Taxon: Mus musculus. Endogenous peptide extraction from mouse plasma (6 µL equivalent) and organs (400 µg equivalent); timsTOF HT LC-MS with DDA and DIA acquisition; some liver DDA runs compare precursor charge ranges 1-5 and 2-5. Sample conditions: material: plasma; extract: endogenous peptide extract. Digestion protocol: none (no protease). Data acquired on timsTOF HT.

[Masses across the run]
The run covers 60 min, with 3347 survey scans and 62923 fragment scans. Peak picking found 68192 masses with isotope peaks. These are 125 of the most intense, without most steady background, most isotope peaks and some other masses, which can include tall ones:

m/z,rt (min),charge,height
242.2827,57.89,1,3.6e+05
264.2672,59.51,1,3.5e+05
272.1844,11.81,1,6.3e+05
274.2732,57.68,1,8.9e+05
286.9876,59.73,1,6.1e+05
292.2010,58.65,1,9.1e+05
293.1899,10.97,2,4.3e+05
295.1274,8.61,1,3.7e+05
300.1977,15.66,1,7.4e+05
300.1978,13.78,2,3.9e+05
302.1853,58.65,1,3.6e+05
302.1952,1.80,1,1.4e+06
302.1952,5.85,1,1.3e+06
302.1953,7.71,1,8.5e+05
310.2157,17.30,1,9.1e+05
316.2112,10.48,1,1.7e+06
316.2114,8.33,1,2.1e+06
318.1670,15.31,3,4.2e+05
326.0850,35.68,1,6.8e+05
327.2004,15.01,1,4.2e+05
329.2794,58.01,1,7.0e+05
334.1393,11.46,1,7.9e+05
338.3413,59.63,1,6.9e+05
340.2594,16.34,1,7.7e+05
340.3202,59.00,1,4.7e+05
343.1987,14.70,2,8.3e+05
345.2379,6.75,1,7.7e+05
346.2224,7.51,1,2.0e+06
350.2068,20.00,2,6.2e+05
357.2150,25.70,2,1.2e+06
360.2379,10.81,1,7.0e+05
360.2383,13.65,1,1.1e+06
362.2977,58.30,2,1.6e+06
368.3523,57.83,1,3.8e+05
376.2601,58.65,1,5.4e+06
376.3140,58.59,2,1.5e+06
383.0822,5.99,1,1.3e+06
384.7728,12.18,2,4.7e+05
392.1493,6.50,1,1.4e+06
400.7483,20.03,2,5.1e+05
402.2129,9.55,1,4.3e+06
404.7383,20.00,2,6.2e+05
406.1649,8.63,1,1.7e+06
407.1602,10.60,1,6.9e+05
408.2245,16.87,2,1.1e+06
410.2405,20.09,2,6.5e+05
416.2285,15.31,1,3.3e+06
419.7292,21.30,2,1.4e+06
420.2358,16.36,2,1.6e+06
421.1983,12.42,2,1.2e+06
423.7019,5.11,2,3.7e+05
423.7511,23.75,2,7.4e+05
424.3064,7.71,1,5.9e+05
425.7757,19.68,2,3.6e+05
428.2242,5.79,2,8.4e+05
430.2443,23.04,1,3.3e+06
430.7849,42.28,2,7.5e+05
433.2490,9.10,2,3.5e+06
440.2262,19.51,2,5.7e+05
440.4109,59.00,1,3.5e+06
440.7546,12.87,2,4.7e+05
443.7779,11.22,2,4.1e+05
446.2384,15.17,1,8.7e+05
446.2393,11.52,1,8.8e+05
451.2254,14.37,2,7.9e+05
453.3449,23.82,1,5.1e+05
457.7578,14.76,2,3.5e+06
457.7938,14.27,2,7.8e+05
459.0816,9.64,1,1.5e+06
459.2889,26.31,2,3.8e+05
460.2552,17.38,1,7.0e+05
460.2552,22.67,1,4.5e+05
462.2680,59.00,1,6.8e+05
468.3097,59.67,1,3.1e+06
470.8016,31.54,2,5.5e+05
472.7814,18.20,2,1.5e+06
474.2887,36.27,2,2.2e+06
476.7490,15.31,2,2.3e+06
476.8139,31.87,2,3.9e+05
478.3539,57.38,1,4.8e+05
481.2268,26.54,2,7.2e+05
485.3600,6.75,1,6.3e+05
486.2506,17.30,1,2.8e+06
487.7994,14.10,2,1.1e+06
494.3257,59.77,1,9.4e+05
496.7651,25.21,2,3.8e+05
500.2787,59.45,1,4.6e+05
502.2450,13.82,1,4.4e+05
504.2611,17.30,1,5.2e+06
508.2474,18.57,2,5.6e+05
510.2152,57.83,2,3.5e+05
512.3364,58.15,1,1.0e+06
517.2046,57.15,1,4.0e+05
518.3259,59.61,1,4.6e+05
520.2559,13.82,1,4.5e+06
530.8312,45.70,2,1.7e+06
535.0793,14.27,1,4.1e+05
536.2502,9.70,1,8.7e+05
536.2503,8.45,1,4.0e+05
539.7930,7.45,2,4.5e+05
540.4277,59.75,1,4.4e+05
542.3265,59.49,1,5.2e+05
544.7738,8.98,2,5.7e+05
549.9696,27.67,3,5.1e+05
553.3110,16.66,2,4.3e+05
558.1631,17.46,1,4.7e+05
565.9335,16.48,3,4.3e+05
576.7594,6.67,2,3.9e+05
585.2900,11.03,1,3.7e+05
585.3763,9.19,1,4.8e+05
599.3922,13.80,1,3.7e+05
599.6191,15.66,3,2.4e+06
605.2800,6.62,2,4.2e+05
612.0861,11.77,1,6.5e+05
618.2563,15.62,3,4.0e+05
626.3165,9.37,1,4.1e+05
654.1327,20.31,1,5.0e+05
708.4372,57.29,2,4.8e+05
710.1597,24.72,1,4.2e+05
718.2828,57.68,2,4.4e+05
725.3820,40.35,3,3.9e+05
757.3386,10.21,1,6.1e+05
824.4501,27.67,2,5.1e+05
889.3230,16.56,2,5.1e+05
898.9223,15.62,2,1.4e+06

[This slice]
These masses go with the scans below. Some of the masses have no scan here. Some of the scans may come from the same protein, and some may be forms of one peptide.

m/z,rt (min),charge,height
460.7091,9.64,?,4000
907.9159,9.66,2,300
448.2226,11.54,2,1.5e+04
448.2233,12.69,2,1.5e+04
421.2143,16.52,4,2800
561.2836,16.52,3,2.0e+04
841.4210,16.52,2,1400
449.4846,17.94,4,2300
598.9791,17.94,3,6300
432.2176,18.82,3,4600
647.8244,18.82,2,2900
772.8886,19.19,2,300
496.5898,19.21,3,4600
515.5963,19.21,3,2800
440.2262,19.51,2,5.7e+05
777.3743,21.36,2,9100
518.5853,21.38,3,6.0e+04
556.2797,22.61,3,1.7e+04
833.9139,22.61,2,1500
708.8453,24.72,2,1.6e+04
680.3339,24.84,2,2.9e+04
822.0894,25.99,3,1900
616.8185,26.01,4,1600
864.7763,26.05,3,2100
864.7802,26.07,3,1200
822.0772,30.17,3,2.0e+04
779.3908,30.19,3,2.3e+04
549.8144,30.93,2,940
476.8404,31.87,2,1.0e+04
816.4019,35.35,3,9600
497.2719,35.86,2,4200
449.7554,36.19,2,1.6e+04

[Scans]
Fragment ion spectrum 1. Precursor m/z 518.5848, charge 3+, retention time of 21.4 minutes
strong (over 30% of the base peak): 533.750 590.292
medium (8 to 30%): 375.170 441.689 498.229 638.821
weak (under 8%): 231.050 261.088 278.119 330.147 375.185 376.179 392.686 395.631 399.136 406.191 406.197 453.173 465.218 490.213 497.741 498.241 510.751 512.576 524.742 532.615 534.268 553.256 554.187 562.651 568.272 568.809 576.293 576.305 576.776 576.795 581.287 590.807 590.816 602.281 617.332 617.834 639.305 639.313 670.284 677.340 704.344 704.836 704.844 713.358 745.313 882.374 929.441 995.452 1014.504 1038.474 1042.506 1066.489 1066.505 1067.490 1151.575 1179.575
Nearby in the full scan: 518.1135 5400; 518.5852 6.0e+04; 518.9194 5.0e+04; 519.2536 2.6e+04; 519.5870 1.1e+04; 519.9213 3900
Assigned peaks: 278.119: y2, 375.170: y3, 453.173: b4, 882.374: b8, 441.689: b8++, 995.452: b9, 498.229: b9++, 1066.489: b10, 533.750: b10++, 1179.575: b11, 590.292: b11++, 638.821: b12++, 704.344: b13++, 261.088: y2-NH3, 524.742: b10-H2O++, 581.287: b11-H2O++, 1151.575: a11, 512.576: precursor-H2O+++
Call: HGEESRADIAIPMQ [almost certain, 99%]

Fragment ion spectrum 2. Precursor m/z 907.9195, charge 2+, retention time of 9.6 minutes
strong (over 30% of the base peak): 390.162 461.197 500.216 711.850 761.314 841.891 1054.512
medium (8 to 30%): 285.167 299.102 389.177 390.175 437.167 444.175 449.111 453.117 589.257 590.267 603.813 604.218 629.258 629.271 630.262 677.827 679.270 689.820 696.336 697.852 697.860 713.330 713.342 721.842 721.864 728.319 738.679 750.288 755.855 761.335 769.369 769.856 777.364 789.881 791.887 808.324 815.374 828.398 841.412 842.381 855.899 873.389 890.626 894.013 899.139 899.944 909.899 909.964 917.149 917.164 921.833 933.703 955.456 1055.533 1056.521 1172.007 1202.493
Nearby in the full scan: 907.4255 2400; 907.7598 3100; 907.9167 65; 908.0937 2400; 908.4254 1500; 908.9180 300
Assigned peaks: 390.162: y3, 461.197: y4, 589.257: y5, 761.314: y7, 815.374: y14++, 841.412: b7, 955.456: b8, 1054.512: b9, 677.827: b12++, 713.342: b13++, 777.364: b14++, 841.891: b15++, 444.175: y4-NH3, 696.336: b6-NH3
Call: ANEREIQNVGDQAQEN [almost certain, 99%]

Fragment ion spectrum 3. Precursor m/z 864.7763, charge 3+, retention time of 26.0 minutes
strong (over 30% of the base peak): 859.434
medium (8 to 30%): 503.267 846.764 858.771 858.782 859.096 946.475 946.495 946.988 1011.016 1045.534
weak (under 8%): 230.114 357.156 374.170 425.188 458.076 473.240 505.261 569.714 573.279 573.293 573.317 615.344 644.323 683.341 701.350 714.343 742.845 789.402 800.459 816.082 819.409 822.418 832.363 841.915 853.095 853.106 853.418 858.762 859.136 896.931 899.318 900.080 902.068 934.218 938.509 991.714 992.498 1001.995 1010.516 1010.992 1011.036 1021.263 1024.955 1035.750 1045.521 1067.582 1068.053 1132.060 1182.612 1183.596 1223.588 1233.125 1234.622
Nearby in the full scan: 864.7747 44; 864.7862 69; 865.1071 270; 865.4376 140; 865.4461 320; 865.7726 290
Assigned peaks: 503.267: y4, 800.459: y7, 615.344: y11++, 946.495: y17++, 1010.516: y18++, 230.114: b2, 573.293: b5, 701.350: b6, 1234.622: b11, 896.931: b16++, 1045.534: b19++, 1223.588: b22++, 1001.995: y18-NH3++, 683.341: b6-H2O, 858.771: precursor-H2O+++, 859.096: precursor-NH3+++
Call: QTTELQPLHGEESRADIAIPMQK [highly likely, 90%]

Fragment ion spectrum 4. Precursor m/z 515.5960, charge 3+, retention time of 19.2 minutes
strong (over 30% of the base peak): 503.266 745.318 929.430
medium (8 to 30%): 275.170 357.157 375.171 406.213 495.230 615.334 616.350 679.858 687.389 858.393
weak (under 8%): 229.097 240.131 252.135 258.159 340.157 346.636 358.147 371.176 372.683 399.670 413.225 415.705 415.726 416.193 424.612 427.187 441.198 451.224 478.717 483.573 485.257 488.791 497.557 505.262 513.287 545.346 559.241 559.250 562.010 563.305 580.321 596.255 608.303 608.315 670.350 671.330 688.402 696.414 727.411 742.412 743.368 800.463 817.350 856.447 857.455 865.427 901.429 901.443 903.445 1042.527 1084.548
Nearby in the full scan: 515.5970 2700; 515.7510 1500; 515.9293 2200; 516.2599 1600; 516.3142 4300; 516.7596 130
Compared with scan 3, the neutral mass is about 1047.54 Da lighter. Recurring here: scan 3's y4, y7 and y11++.
Assigned peaks: 275.170: y2, 406.213: y3, 503.266: y4, 252.135: y4++, 616.350: y5, 687.389: y6, 800.463: y7, 615.334: y11++, 679.858: y12++, 559.250: b5, 745.318: b7, 858.393: b8, 929.430: b9, 1042.527: b10, 670.350: y6-NH3, 485.257: y9-NH3++, 563.305: y10-NH3++, 901.443: a9, 357.157: internal PMQ, 413.225: internal AIPM
Call: GEESRADIAIPMQK [almost certain, 99%]

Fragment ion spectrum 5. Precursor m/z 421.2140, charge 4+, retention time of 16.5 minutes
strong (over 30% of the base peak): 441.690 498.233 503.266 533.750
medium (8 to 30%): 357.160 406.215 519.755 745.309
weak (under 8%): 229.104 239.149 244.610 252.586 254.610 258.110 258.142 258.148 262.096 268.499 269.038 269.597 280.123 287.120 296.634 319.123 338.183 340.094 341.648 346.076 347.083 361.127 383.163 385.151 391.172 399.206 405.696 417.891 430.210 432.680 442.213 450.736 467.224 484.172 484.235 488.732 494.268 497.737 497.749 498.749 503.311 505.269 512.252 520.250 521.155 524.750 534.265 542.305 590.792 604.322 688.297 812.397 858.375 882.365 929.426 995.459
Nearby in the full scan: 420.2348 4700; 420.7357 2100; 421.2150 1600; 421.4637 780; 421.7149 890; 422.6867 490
Against scan 1, the neutral mass is about 128.09 Da heavier. Shared peaks include scan 1's b8, b8++, b9, b9++ and b10++. Shifted by that mass: that scan's y2 to 406.215 (y3 here), y3 to 503.266 (y4 here).
Assigned peaks: 406.215: y3, 503.266: y4, 882.365: b8, 441.690: b8++, 995.459: b9, 498.233: b9++, 533.750: b10++, 258.148: y2-NH3, 432.680: b8-H2O++, 524.750: b10-H2O++, 357.160: internal PMQ
Call: HGEESRADIAIPMQK [highly likely, 90%]

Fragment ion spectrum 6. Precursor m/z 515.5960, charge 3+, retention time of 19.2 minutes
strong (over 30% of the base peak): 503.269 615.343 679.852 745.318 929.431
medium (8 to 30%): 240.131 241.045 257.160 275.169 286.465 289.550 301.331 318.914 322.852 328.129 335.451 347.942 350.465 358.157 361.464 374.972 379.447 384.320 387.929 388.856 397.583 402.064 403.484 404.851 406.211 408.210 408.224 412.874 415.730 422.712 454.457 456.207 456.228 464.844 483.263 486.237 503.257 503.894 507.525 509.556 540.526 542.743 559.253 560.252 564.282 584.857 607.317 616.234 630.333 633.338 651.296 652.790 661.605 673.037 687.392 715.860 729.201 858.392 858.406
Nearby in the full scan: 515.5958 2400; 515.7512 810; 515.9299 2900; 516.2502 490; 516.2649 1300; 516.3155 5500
The same precursor as scan 4 and at about the same time. The peaks in common include that scan's b8, b9, y2, y3, y4, y6, y11++ and y12++.
Assigned peaks: 275.169: y2, 406.211: y3, 503.269: y4, 687.392: y6, 615.343: y11++, 679.852: y12++, 559.253: b5, 745.318: b7, 858.392: b8, 929.431: b9, 257.160: y2-H2O, 486.237: y4-NH3, 456.207: b9-H2O++
Call: GEESRADIAIPMQK [almost certain, 99%]

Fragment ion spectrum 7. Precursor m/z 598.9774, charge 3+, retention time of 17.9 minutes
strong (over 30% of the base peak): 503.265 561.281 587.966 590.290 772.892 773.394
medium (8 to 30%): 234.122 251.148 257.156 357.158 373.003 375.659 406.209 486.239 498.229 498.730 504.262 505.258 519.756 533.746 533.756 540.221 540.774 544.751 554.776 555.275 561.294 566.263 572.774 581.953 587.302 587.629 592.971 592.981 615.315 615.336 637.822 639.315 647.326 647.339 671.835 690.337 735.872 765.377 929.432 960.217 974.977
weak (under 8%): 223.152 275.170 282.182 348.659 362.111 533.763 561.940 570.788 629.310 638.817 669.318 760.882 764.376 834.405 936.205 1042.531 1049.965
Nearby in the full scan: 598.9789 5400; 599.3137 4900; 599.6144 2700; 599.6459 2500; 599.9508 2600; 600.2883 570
Relative to scan 5, the neutral mass is about 113.08 Da heavier. Shared peaks include that scan's y3 and y4. Moved by the same mass, divided by the ion's charge: that scan's b8++ to 498.229 (b9++ here), b9++ to 554.776 (b10++ here), b10++ to 590.290 (b11++ here).
Assigned peaks: 275.170: y2, 406.209: y3, 503.265: y4, 615.336: y11++, 772.892: y14++, 561.281: y15+++, 251.148: b2, 566.263: b5, 498.229: b9++, 554.776: b10++, 590.290: b11++, 760.882: b14++, 486.239: y4-NH3, 735.872: y13-NH3++, 764.376: y14-NH3++, 637.822: b12-H2O++, 223.152: a2, 592.971: precursor-H2O+++, 282.182: internal AIP, 357.158: internal PMQ, 773.394: y14++ isotope
Call: LHGEESRADIAIPMQK [almost certain, 99%]

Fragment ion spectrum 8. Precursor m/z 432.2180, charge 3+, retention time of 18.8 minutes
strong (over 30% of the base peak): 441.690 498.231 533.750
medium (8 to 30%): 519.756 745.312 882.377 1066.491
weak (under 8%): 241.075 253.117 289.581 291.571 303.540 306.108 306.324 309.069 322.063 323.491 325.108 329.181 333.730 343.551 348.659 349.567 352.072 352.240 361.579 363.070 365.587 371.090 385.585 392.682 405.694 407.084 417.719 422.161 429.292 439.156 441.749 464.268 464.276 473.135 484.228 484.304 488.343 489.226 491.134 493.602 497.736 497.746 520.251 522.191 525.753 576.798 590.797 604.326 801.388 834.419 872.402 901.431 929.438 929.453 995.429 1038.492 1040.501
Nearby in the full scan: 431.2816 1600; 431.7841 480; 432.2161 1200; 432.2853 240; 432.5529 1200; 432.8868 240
Compared with scan 1, the neutral mass is about 259.10 Da lighter. The peaks in common include that scan's b8, b8++, b9++, b10 and b10++.
Assigned peaks: 348.659: b6++, 882.377: b8, 441.690: b8++, 498.231: b9++, 1066.491: b10, 533.750: b10++, 522.191: b5-H2O, 489.226: b9-H2O++, 1038.492: a10
Call: HGEESRADIAIP [highly likely, 90%]

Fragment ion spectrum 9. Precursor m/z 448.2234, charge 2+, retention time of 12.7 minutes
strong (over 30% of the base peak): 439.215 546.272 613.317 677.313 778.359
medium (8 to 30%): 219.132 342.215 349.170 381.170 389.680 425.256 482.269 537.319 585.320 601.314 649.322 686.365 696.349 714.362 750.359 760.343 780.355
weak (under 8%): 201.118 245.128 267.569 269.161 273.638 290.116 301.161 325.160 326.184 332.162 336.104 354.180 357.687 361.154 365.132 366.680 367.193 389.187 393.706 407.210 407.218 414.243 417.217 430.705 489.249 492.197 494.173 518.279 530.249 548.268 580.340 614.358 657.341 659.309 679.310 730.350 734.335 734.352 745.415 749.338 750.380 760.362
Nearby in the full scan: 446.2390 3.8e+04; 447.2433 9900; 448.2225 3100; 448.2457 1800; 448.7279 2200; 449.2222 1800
Assigned peaks: 219.132: y2, 342.215: b4, 489.249: b5, 245.128: b5++, 546.272: b6, 273.638: b6++, 677.313: b7, 778.359: b8, 389.680: b8++, 332.162: y3-H2O, 389.187: y4-H2O, 749.338: y8-H2O, 482.269: b6-CH4SO, 613.317: b7-CH4SO, 659.309: b7-H2O, 714.362: b8-CH4SO, 760.343: b8-H2O, 381.170: b8-NH3++, 750.359: a8, 439.215: precursor-H2O++, 290.116: internal GMT, 336.104: internal M(+15.99)GM, 361.154: internal GVGM(+15.99)
Call: KGVGM(+15.99)GMTV [highly likely, 95%]

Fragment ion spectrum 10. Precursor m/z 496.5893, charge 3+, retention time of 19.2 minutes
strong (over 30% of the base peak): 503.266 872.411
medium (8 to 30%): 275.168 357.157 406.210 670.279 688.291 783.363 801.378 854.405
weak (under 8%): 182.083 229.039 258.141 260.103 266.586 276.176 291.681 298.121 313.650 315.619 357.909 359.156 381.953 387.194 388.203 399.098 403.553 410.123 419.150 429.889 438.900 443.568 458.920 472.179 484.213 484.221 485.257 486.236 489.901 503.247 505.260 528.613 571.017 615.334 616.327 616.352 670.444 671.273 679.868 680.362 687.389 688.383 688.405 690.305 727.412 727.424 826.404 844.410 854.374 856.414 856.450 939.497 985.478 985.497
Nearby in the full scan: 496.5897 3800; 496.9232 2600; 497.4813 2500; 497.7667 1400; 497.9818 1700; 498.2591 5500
Relative to scan 4, this peptide measures about 57.02 Da lighter. Recurring here: that scan's y2, y3, y4, y5, y6, y11++ and y12++. Moved by the same mass: scan 4's b7 to 688.291 (b6 here), b8 to 801.378 (b7 here), b9 to 872.411 (b8 here), b10 to 985.497 (b9 here).
Assigned peaks: 275.168: y2, 406.210: y3, 503.266: y4, 616.352: y5, 687.389: y6, 615.334: y11++, 679.868: y12++, 688.291: b6, 801.378: b7, 872.411: b8, 985.497: b9, 258.141: y2-NH3, 388.203: y3-H2O, 486.236: y4-NH3, 485.257: y9-NH3++, 484.213: b4-H2O, 670.279: b6-H2O, 671.273: b6-NH3, 783.363: b7-H2O, 854.405: b8-H2O
Call: EESRADIAIPMQK [almost certain, 99%]

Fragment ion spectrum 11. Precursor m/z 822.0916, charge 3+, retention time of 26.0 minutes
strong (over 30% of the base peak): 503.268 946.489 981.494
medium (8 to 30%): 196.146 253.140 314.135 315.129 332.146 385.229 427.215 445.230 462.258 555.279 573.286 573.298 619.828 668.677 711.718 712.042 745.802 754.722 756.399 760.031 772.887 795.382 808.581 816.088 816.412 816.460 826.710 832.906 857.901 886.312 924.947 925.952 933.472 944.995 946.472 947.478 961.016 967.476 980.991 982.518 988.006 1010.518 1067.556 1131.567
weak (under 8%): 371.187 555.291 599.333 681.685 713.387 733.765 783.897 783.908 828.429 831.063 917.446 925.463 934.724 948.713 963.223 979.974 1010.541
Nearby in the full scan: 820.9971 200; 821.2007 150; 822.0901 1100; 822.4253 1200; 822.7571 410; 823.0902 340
Against scan 3, this peptide measures about 128.05 Da lighter. Shared peaks include that scan's y4, y17++ and y18++. Moved by the same mass, divided by the ion's charge: that scan's b5 to 445.230 (b4 here), b6 to 573.286 (b5 here), b16++ to 832.906 (b15++ here), b19++ to 981.494 (b18++ here).
Assigned peaks: 503.268: y4, 772.887: y14++, 946.489: y17++, 1010.518: y18++, 1131.567: y20++, 754.722: y20+++, 332.146: b3, 445.230: b4, 573.286: b5, 832.906: b15++, 924.947: b17++, 981.494: b18++, 599.333: y5-NH3, 314.135: b3-H2O, 427.215: b4-H2O, 555.279: b5-H2O, 816.088: precursor-H2O+++, 816.412: precursor-NH3+++
Call: TTELQPLHGEESRADIAIPMQK [highly likely, 90%]

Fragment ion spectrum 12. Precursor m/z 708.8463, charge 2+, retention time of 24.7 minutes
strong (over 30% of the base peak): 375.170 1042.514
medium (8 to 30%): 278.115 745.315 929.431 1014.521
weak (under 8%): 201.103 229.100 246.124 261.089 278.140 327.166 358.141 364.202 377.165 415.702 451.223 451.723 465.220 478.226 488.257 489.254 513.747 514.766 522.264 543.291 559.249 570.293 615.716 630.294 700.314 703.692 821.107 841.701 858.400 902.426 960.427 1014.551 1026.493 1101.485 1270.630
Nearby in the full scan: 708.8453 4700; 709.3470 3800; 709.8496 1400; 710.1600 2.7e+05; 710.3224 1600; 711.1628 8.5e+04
Against scan 4, this peptide measures about 128.09 Da lighter. The peaks in common include that scan's b5, b7, b8, b9 and b10. Moved by the same mass: scan 4's y4 to 375.170 (y3 here), y5 to 488.257 (y4 here).
Assigned peaks: 278.115: y2, 375.170: y3, 488.257: y4, 1014.551: y9, 559.249: b5, 630.294: b6, 745.315: b7, 858.400: b8, 929.431: b9, 465.220: b9++, 1042.514: b10, 570.293: b11++, 1270.630: b12, 261.089: y2-NH3, 358.141: y3-NH3, 1014.521: a10, 229.100: internal PM
Call: GEESRADIAIPMQ [almost certain, 99%]

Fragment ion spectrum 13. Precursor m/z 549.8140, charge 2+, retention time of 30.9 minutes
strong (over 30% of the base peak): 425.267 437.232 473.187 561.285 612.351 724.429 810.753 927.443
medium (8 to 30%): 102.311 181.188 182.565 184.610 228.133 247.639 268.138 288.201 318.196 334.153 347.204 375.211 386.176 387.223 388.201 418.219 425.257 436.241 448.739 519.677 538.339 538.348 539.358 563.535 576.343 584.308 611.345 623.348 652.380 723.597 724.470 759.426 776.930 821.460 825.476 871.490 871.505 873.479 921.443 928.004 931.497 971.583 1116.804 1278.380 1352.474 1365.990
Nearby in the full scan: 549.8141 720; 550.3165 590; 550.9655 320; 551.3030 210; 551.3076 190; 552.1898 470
Assigned peaks: 288.201: y2, 425.267: y3, 538.348: y4, 724.429: y5, 871.490: y6, 228.133: b3, 561.285: b5, 437.232: internal WIH
Call: AGVFWIHRL [almost certain, 99%]

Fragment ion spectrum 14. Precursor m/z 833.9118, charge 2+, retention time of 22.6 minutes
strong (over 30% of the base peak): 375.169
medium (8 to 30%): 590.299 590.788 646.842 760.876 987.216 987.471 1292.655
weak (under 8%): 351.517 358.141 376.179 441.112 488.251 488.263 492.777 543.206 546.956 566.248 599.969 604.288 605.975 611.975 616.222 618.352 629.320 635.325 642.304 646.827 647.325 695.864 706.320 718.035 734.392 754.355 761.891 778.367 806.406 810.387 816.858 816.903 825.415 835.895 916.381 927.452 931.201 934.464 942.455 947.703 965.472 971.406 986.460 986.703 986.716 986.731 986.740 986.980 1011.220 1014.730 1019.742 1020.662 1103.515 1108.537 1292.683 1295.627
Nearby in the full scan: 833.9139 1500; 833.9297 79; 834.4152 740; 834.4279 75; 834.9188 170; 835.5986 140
Relative to scan 1, the neutral mass is about 113.08 Da heavier. The peaks in common include scan 1's y3. Shifted by that mass, divided by the ion's charge: that scan's b4 to 566.248 (b5 here), b9 to 1108.537 (b10 here), b10++ to 590.299 (b11++ here), b11 to 1292.655 (b12 here), b11++ to 646.827 (b12++ here).
Assigned peaks: 375.169: y3, 488.251: y4, 566.248: b5, 1108.537: b10, 590.299: b11++, 1292.655: b12, 646.827: b12++, 760.876: b14++, 358.141: y3-NH3, 825.415: precursor-NH3++, 647.325: b12++ isotope
Call: LHGEESRADIAIPMQ [highly likely, 90%]

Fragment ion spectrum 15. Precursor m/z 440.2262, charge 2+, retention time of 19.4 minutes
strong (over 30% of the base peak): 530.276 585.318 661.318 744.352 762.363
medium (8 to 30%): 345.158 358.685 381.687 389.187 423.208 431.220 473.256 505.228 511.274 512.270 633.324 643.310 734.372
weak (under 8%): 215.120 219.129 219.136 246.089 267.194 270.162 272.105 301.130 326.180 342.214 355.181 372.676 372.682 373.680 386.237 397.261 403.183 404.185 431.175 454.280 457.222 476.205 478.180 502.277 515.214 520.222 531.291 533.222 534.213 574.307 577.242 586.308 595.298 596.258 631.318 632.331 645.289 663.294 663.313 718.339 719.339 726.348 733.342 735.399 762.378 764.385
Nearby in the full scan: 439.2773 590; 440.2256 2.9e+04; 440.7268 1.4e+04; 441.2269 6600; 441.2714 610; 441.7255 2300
Against scan 9, this peptide measures about 15.99 Da lighter. Shared peaks include scan 9's b4 and y2. Shifted by that mass, divided by the ion's charge: scan 9's b5 to 473.256, b6 to 530.276, b7 to 661.318, b8 to 762.363, b8++ to 381.687.
Assigned peaks: 219.136: y2, 342.214: b4, 473.256: b5, 530.276: b6, 661.318: b7, 762.363: b8, 381.687: b8++, 389.187: y4-H2O, 520.222: y5-H2O, 577.242: y6-H2O, 733.342: y8-H2O, 512.270: b6-H2O, 643.310: b7-H2O, 744.352: b8-H2O, 372.682: b8-H2O++, 633.324: a7, 734.372: a8, 431.220: precursor-H2O++, 246.089: internal GMG, 345.158: internal GVGM
Call: KGVGMGMTV [almost certain, 98%]

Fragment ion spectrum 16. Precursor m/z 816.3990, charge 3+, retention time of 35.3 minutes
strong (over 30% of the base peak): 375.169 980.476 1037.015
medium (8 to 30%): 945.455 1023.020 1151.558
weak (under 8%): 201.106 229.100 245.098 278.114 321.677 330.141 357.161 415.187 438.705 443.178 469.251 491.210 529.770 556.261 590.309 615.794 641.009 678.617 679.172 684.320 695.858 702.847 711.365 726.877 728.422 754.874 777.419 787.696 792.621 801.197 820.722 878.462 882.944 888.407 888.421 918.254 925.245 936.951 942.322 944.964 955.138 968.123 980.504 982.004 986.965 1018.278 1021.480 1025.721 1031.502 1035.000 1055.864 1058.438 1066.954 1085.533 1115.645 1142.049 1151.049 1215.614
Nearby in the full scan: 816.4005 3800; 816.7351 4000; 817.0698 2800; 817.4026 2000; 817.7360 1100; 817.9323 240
Compared with scan 14, the neutral mass is about 780.37 Da heavier. Shared peaks include scan 14's y3. Shifted by that mass, divided by the ion's charge: that scan's b11++ to 980.476 (b18++ here), b12++ to 1037.015 (b19++ here), b14++ to 1151.049 (b21++ here).
Assigned peaks: 278.114: y2, 375.169: y3, 443.178: b4, 556.261: b5, 684.320: b6, 1031.502: b9, 888.407: b16++, 944.964: b17++, 980.476: b18++, 1037.015: b19++, 1085.533: b20++, 1151.049: b21++, 357.161: y3-H2O, 1142.049: b21-H2O++, 201.106: internal PM-CO, 229.100: internal PM, 1151.558: b21++ isotope
Call: (-17.03)-QTTELQPLHGEESRADIAIPMQ [highly likely, 90%]

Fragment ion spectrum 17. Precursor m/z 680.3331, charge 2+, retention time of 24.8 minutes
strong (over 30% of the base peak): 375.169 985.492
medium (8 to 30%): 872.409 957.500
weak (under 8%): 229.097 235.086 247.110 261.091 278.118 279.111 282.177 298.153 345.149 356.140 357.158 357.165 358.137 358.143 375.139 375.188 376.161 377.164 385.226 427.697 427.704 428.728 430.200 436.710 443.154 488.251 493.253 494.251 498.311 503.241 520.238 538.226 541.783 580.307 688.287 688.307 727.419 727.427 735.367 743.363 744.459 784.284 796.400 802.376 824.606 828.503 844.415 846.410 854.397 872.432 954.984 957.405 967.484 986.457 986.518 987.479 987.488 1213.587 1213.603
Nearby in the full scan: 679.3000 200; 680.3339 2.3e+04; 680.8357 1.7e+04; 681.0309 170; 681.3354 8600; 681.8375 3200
Against scan 12, this peptide measures about 57.03 Da lighter. Recurring here: that scan's y2, y3 and y4. Shifted by that mass, divided by the ion's charge: that scan's b7 to 688.287 (b6 here), b9 to 872.409 (b8 here), b9++ to 436.710 (b8++ here), b10 to 985.492 (b9 here), b11++ to 541.783 (b10++ here).
Assigned peaks: 278.118: y2, 375.169: y3, 488.251: y4, 688.287: b6, 872.409: b8, 436.710: b8++, 985.492: b9, 493.253: b9++, 541.783: b10++, 1213.587: b11, 261.091: y2-NH3, 357.158: y3-H2O, 358.143: y3-NH3, 854.397: b8-H2O, 427.704: b8-H2O++, 967.484: b9-H2O, 844.415: a8, 957.500: a9
Call: EESRADIAIPMQ [highly likely, 90%]

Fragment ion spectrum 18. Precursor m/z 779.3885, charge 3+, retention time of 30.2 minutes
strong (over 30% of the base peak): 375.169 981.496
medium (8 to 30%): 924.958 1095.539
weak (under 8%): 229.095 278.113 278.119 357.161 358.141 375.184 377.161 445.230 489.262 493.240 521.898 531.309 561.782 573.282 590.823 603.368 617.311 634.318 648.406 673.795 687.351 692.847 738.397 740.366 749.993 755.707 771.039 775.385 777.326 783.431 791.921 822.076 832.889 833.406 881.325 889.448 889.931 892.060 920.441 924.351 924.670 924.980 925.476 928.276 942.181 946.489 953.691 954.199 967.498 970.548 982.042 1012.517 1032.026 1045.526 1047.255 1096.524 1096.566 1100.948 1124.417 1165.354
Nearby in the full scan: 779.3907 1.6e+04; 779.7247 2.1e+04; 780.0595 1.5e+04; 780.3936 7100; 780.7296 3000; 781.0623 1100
Against scan 11, this peptide measures about 128.11 Da lighter. Recurring here: scan 11's b4, b5, b15++, b17++ and b18++.
Assigned peaks: 278.119: y2, 375.169: y3, 946.489: y17++, 445.230: b4, 573.282: b5, 783.431: b7, 489.262: b9++, 775.385: b14++, 832.889: b15++, 889.448: b16++, 924.958: b17++, 981.496: b18++, 1095.539: b20++, 357.161: y3-H2O, 358.141: y3-NH3
Call: TTELQPLHGEESRADIAIPMQ [almost certain, 99%]

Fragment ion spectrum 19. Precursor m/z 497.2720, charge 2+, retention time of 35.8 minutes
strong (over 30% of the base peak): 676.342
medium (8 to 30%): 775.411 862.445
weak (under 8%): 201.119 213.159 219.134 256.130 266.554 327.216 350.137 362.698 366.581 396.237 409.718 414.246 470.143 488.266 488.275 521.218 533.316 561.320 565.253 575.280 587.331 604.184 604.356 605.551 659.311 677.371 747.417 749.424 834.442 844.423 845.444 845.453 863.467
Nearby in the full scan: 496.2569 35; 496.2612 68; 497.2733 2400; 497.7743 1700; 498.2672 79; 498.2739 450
Assigned peaks: 219.134: y2, 327.216: b3, 414.246: b4, 561.320: b5, 676.342: b6, 775.411: b7, 862.445: b8, 396.237: b4-H2O, 659.311: b6-NH3, 844.423: b8-H2O, 747.417: a7, 488.266: precursor-H2O++, 350.137: internal SFD
Call: RGLSFDVSL [almost certain, 99%]

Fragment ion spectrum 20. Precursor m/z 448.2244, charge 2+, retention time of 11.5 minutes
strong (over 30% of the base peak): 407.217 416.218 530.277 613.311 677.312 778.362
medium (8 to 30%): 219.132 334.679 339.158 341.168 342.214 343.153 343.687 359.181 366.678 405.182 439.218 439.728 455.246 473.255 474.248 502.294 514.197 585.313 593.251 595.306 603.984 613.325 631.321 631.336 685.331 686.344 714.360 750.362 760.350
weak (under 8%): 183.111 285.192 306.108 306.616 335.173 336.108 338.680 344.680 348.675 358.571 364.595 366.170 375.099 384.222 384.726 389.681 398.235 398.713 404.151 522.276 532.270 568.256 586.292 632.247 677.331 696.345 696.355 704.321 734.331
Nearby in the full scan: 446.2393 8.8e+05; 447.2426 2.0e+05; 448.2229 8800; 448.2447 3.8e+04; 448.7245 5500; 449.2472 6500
Same precursor as scan 9. A modification may sit on another residue here, which would move the fragments between the two sites. Recurring here: that scan's b4, b7, b8, b8++ and y2.
Assigned peaks: 219.132: y2, 366.170: y3, 285.192: b3, 342.214: b4, 473.255: b5, 530.277: b6, 677.312: b7, 339.158: b7++, 778.362: b8, 389.681: b8++, 405.182: y4-H2O, 455.246: b5-H2O, 613.311: b7-CH4SO, 714.360: b8-CH4SO, 760.350: b8-H2O, 750.362: a8, 439.218: precursor-H2O++
Call: KGVGMGM(+15.99)TV [almost certain, 99%]

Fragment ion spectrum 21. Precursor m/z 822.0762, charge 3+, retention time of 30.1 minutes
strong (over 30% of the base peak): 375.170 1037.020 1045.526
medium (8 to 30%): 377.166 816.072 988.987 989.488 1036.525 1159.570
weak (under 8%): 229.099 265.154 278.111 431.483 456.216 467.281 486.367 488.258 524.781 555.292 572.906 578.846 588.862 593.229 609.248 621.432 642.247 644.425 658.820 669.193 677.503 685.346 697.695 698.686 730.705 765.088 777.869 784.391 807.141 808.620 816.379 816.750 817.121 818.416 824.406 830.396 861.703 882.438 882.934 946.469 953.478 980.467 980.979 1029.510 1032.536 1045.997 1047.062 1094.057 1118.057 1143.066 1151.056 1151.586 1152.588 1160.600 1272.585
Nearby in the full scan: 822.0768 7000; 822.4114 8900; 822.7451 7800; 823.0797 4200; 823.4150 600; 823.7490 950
Relative to scan 16, this peptide measures about 17.03 Da heavier. Recurring here: that scan's y3. Shifted by that mass, divided by the ion's charge: that scan's b17++ to 953.478, b18++ to 988.987, b19++ to 1045.526, b20++ to 1094.057, b21++ to 1159.570.
Assigned peaks: 375.170: y3, 488.258: y4, 882.438: y16++, 946.469: y17++, 1118.057: y20++, 524.781: b9++, 953.478: b17++, 988.987: b18++, 1045.526: b19++, 1094.057: b20++, 1159.570: b21++, 830.396: b15-H2O++, 980.467: b18-NH3++, 1036.525: b19-H2O++, 1037.020: b19-NH3++, 1151.056: b21-NH3++, 816.072: precursor-H2O+++, 229.099: internal PM, 989.488: b18++ isotope
Call: QTTELQPLHGEESRADIAIPMQ [highly likely, 90%]

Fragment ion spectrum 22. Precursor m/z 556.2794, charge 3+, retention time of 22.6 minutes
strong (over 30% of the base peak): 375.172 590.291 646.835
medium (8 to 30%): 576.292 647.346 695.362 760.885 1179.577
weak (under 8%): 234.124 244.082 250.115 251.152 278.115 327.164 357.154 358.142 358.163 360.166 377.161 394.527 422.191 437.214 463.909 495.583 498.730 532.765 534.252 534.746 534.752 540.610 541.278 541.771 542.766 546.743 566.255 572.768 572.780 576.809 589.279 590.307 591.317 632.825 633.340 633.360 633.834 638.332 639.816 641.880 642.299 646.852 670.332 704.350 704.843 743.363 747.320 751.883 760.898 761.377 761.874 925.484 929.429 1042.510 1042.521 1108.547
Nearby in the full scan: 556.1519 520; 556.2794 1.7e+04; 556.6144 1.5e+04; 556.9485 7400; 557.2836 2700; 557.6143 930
The same neutral mass as scan 14, at another charge and at about the same time. Shared peaks include scan 14's b5, b10, b11++, b12++, b14++ and y3.
Assigned peaks: 278.115: y2, 375.172: y3, 251.152: b2, 437.214: b4, 566.255: b5, 1108.547: b10, 1179.577: b11, 590.291: b11++, 646.835: b12++, 695.362: b13++, 760.885: b14++, 358.142: y3-NH3, 542.766: y10-NH3++, 638.332: b12-NH3++, 751.883: b14-H2O++
Call: LHGEESRADIAIPMQ [almost certain, 99%]

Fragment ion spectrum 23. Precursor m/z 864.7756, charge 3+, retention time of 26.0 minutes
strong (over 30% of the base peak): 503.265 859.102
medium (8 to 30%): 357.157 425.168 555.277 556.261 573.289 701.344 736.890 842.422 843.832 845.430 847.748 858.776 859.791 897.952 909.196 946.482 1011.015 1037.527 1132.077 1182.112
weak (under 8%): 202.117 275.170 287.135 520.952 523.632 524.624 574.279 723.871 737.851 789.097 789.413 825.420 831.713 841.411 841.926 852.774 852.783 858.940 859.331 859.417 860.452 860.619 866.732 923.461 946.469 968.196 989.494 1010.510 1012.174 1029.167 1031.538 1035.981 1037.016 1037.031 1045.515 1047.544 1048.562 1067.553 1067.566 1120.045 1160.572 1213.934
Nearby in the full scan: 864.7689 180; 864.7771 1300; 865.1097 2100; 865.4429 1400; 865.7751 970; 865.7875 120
The same precursor as scan 3 and at about the same time. Recurring here: that scan's b5, b6, b19++, y4, y17++ and y18++.
Assigned peaks: 275.170: y2, 503.265: y4, 841.411: y15++, 897.952: y16++, 946.482: y17++, 1010.510: y18++, 1182.112: y21++, 573.289: b5, 701.344: b6, 1048.562: b9, 1045.515: b19++, 555.277: b5-H2O, 556.261: b5-NH3, 1037.016: b19-NH3++, 202.117: a2, 858.776: precursor-H2O+++, 859.102: precursor-NH3+++, 357.157: internal PMQ, 1011.015: y18++ isotope
Call: QTTELQPLHGEESRADIAIPMQK [highly likely, 90%]

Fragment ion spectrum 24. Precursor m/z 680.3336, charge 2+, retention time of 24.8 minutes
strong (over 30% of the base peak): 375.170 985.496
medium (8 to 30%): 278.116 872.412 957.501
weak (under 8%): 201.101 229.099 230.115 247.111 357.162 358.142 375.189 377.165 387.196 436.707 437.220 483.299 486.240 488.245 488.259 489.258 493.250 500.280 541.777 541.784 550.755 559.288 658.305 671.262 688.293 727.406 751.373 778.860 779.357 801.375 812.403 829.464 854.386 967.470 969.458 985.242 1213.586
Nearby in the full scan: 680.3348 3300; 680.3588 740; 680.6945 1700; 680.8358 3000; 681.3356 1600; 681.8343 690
Same precursor as scan 17 and at about the same time. The peaks in common include that scan's b8++, b9, b9++, b10++, b11, y2, y3 and y4.
Assigned peaks: 278.116: y2, 375.170: y3, 488.259: y4, 559.288: y5, 688.293: b6, 801.375: b7, 872.412: b8, 436.707: b8++, 985.496: b9, 493.250: b9++, 541.777: b10++, 1213.586: b11, 357.162: y3-H2O, 358.142: y3-NH3, 671.262: b6-NH3, 967.470: b9-H2O, 957.501: a9, 229.099: internal PM
Call: EESRADIAIPMQ [almost certain, 99%]

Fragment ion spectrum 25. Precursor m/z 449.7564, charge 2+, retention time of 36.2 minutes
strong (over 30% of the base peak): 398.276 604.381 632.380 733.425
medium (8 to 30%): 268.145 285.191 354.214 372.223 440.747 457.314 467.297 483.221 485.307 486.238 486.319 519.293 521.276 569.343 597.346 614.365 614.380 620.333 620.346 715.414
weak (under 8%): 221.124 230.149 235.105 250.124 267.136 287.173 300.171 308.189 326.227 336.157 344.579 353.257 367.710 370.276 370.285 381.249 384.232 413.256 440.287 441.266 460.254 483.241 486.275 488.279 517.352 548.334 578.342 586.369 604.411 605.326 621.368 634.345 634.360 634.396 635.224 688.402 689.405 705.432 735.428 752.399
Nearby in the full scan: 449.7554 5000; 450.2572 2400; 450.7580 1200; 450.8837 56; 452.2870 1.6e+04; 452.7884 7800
Assigned peaks: 267.136: y2, 285.191: b3, 398.276: b4, 485.307: b5, 632.380: b6, 733.425: b7, 483.221: y4-H2O, 752.399: y7-H2O, 381.249: b4-NH3, 467.297: b5-H2O, 614.365: b6-H2O, 715.414: b7-H2O, 457.314: a5, 604.381: a6, 705.432: a7, 440.747: precursor-H2O++, 235.105: internal SF, 336.157: internal SFT
Call: KGVISFTF [almost certain, 99%]

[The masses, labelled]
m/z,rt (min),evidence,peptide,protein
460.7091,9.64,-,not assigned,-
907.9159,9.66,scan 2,ANEREIQNVGDQAQEN,Pigr
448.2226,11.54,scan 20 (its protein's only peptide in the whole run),KGVGMGM(+15.99)TV,Hebp1 (rests on one peptide)
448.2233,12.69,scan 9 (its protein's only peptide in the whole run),KGVGM(+15.99)GMTV,Hebp1 (rests on one peptide)
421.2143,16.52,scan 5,HGEESRADIAIPMQK,Hamp2 (or a close relative)
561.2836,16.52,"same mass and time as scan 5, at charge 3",HGEESRADIAIPMQK,Hamp2 (or a close relative)
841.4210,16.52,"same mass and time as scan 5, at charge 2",HGEESRADIAIPMQK,Hamp2 (or a close relative)
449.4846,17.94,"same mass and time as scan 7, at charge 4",LHGEESRADIAIPMQK,Hamp2 (or a close relative)
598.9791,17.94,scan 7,LHGEESRADIAIPMQK,Hamp2 (or a close relative)
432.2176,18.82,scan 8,HGEESRADIAIP,Hamp2 (or a close relative)
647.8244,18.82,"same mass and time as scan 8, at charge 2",HGEESRADIAIP,Hamp2 (or a close relative)
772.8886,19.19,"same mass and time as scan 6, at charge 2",GEESRADIAIPMQK,Hamp2 (or a close relative)
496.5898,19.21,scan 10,EESRADIAIPMQK,Hamp2 (or a close relative)
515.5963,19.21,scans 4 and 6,GEESRADIAIPMQK,Hamp2 (or a close relative)
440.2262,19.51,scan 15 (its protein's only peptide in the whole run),KGVGMGMTV,Hebp1 (rests on one peptide)
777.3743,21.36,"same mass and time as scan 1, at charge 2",HGEESRADIAIPMQ,Hamp2 (or a close relative)
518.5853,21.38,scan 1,HGEESRADIAIPMQ,Hamp2 (or a close relative)
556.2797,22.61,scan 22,LHGEESRADIAIPMQ,Hamp2 (or a close relative)
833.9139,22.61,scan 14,LHGEESRADIAIPMQ,Hamp2 (or a close relative)
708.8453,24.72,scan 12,GEESRADIAIPMQ,Hamp2 (or a close relative)
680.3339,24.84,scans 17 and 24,EESRADIAIPMQ,Hamp2 (or a close relative)
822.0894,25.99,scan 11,TTELQPLHGEESRADIAIPMQK,Hamp2 (or a close relative)
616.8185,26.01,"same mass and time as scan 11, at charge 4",TTELQPLHGEESRADIAIPMQK,Hamp2 (or a close relative)
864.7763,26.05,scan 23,QTTELQPLHGEESRADIAIPMQK,Hamp2 (or a close relative)
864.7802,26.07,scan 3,QTTELQPLHGEESRADIAIPMQK,Hamp2 (or a close relative)
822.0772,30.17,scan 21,QTTELQPLHGEESRADIAIPMQ,Hamp2 (or a close relative)
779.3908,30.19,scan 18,TTELQPLHGEESRADIAIPMQ,Hamp2 (or a close relative)
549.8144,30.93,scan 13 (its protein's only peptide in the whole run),AGVFWIHRL,Atg9a (rests on one peptide)
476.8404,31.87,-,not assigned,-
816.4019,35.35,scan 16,(-17.03)-QTTELQPLHGEESRADIAIPMQ,Hamp2 (or a close relative)
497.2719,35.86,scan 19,RGLSFDVSL,Pigr
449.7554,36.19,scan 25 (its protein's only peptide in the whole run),KGVISFTF,Armc1 (rests on one peptide)

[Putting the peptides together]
- Scans 1, 3, 4, 5, 6, 7, 8, 10, 11, 12, 14, 16, 17, 18, 21, 22, 23 and 24: 13 peptides of Hepcidin-2 (Hamp2, Q80T19). These scans cover residues 32-54 of its 83 residues. Each could also come from a close relative.
- Scans 2 and 19: 2 peptides of Polymeric immunoglobulin receptor (Pigr, O70570). These scans cover residues 117-125 and 611-626 of its 771 residues.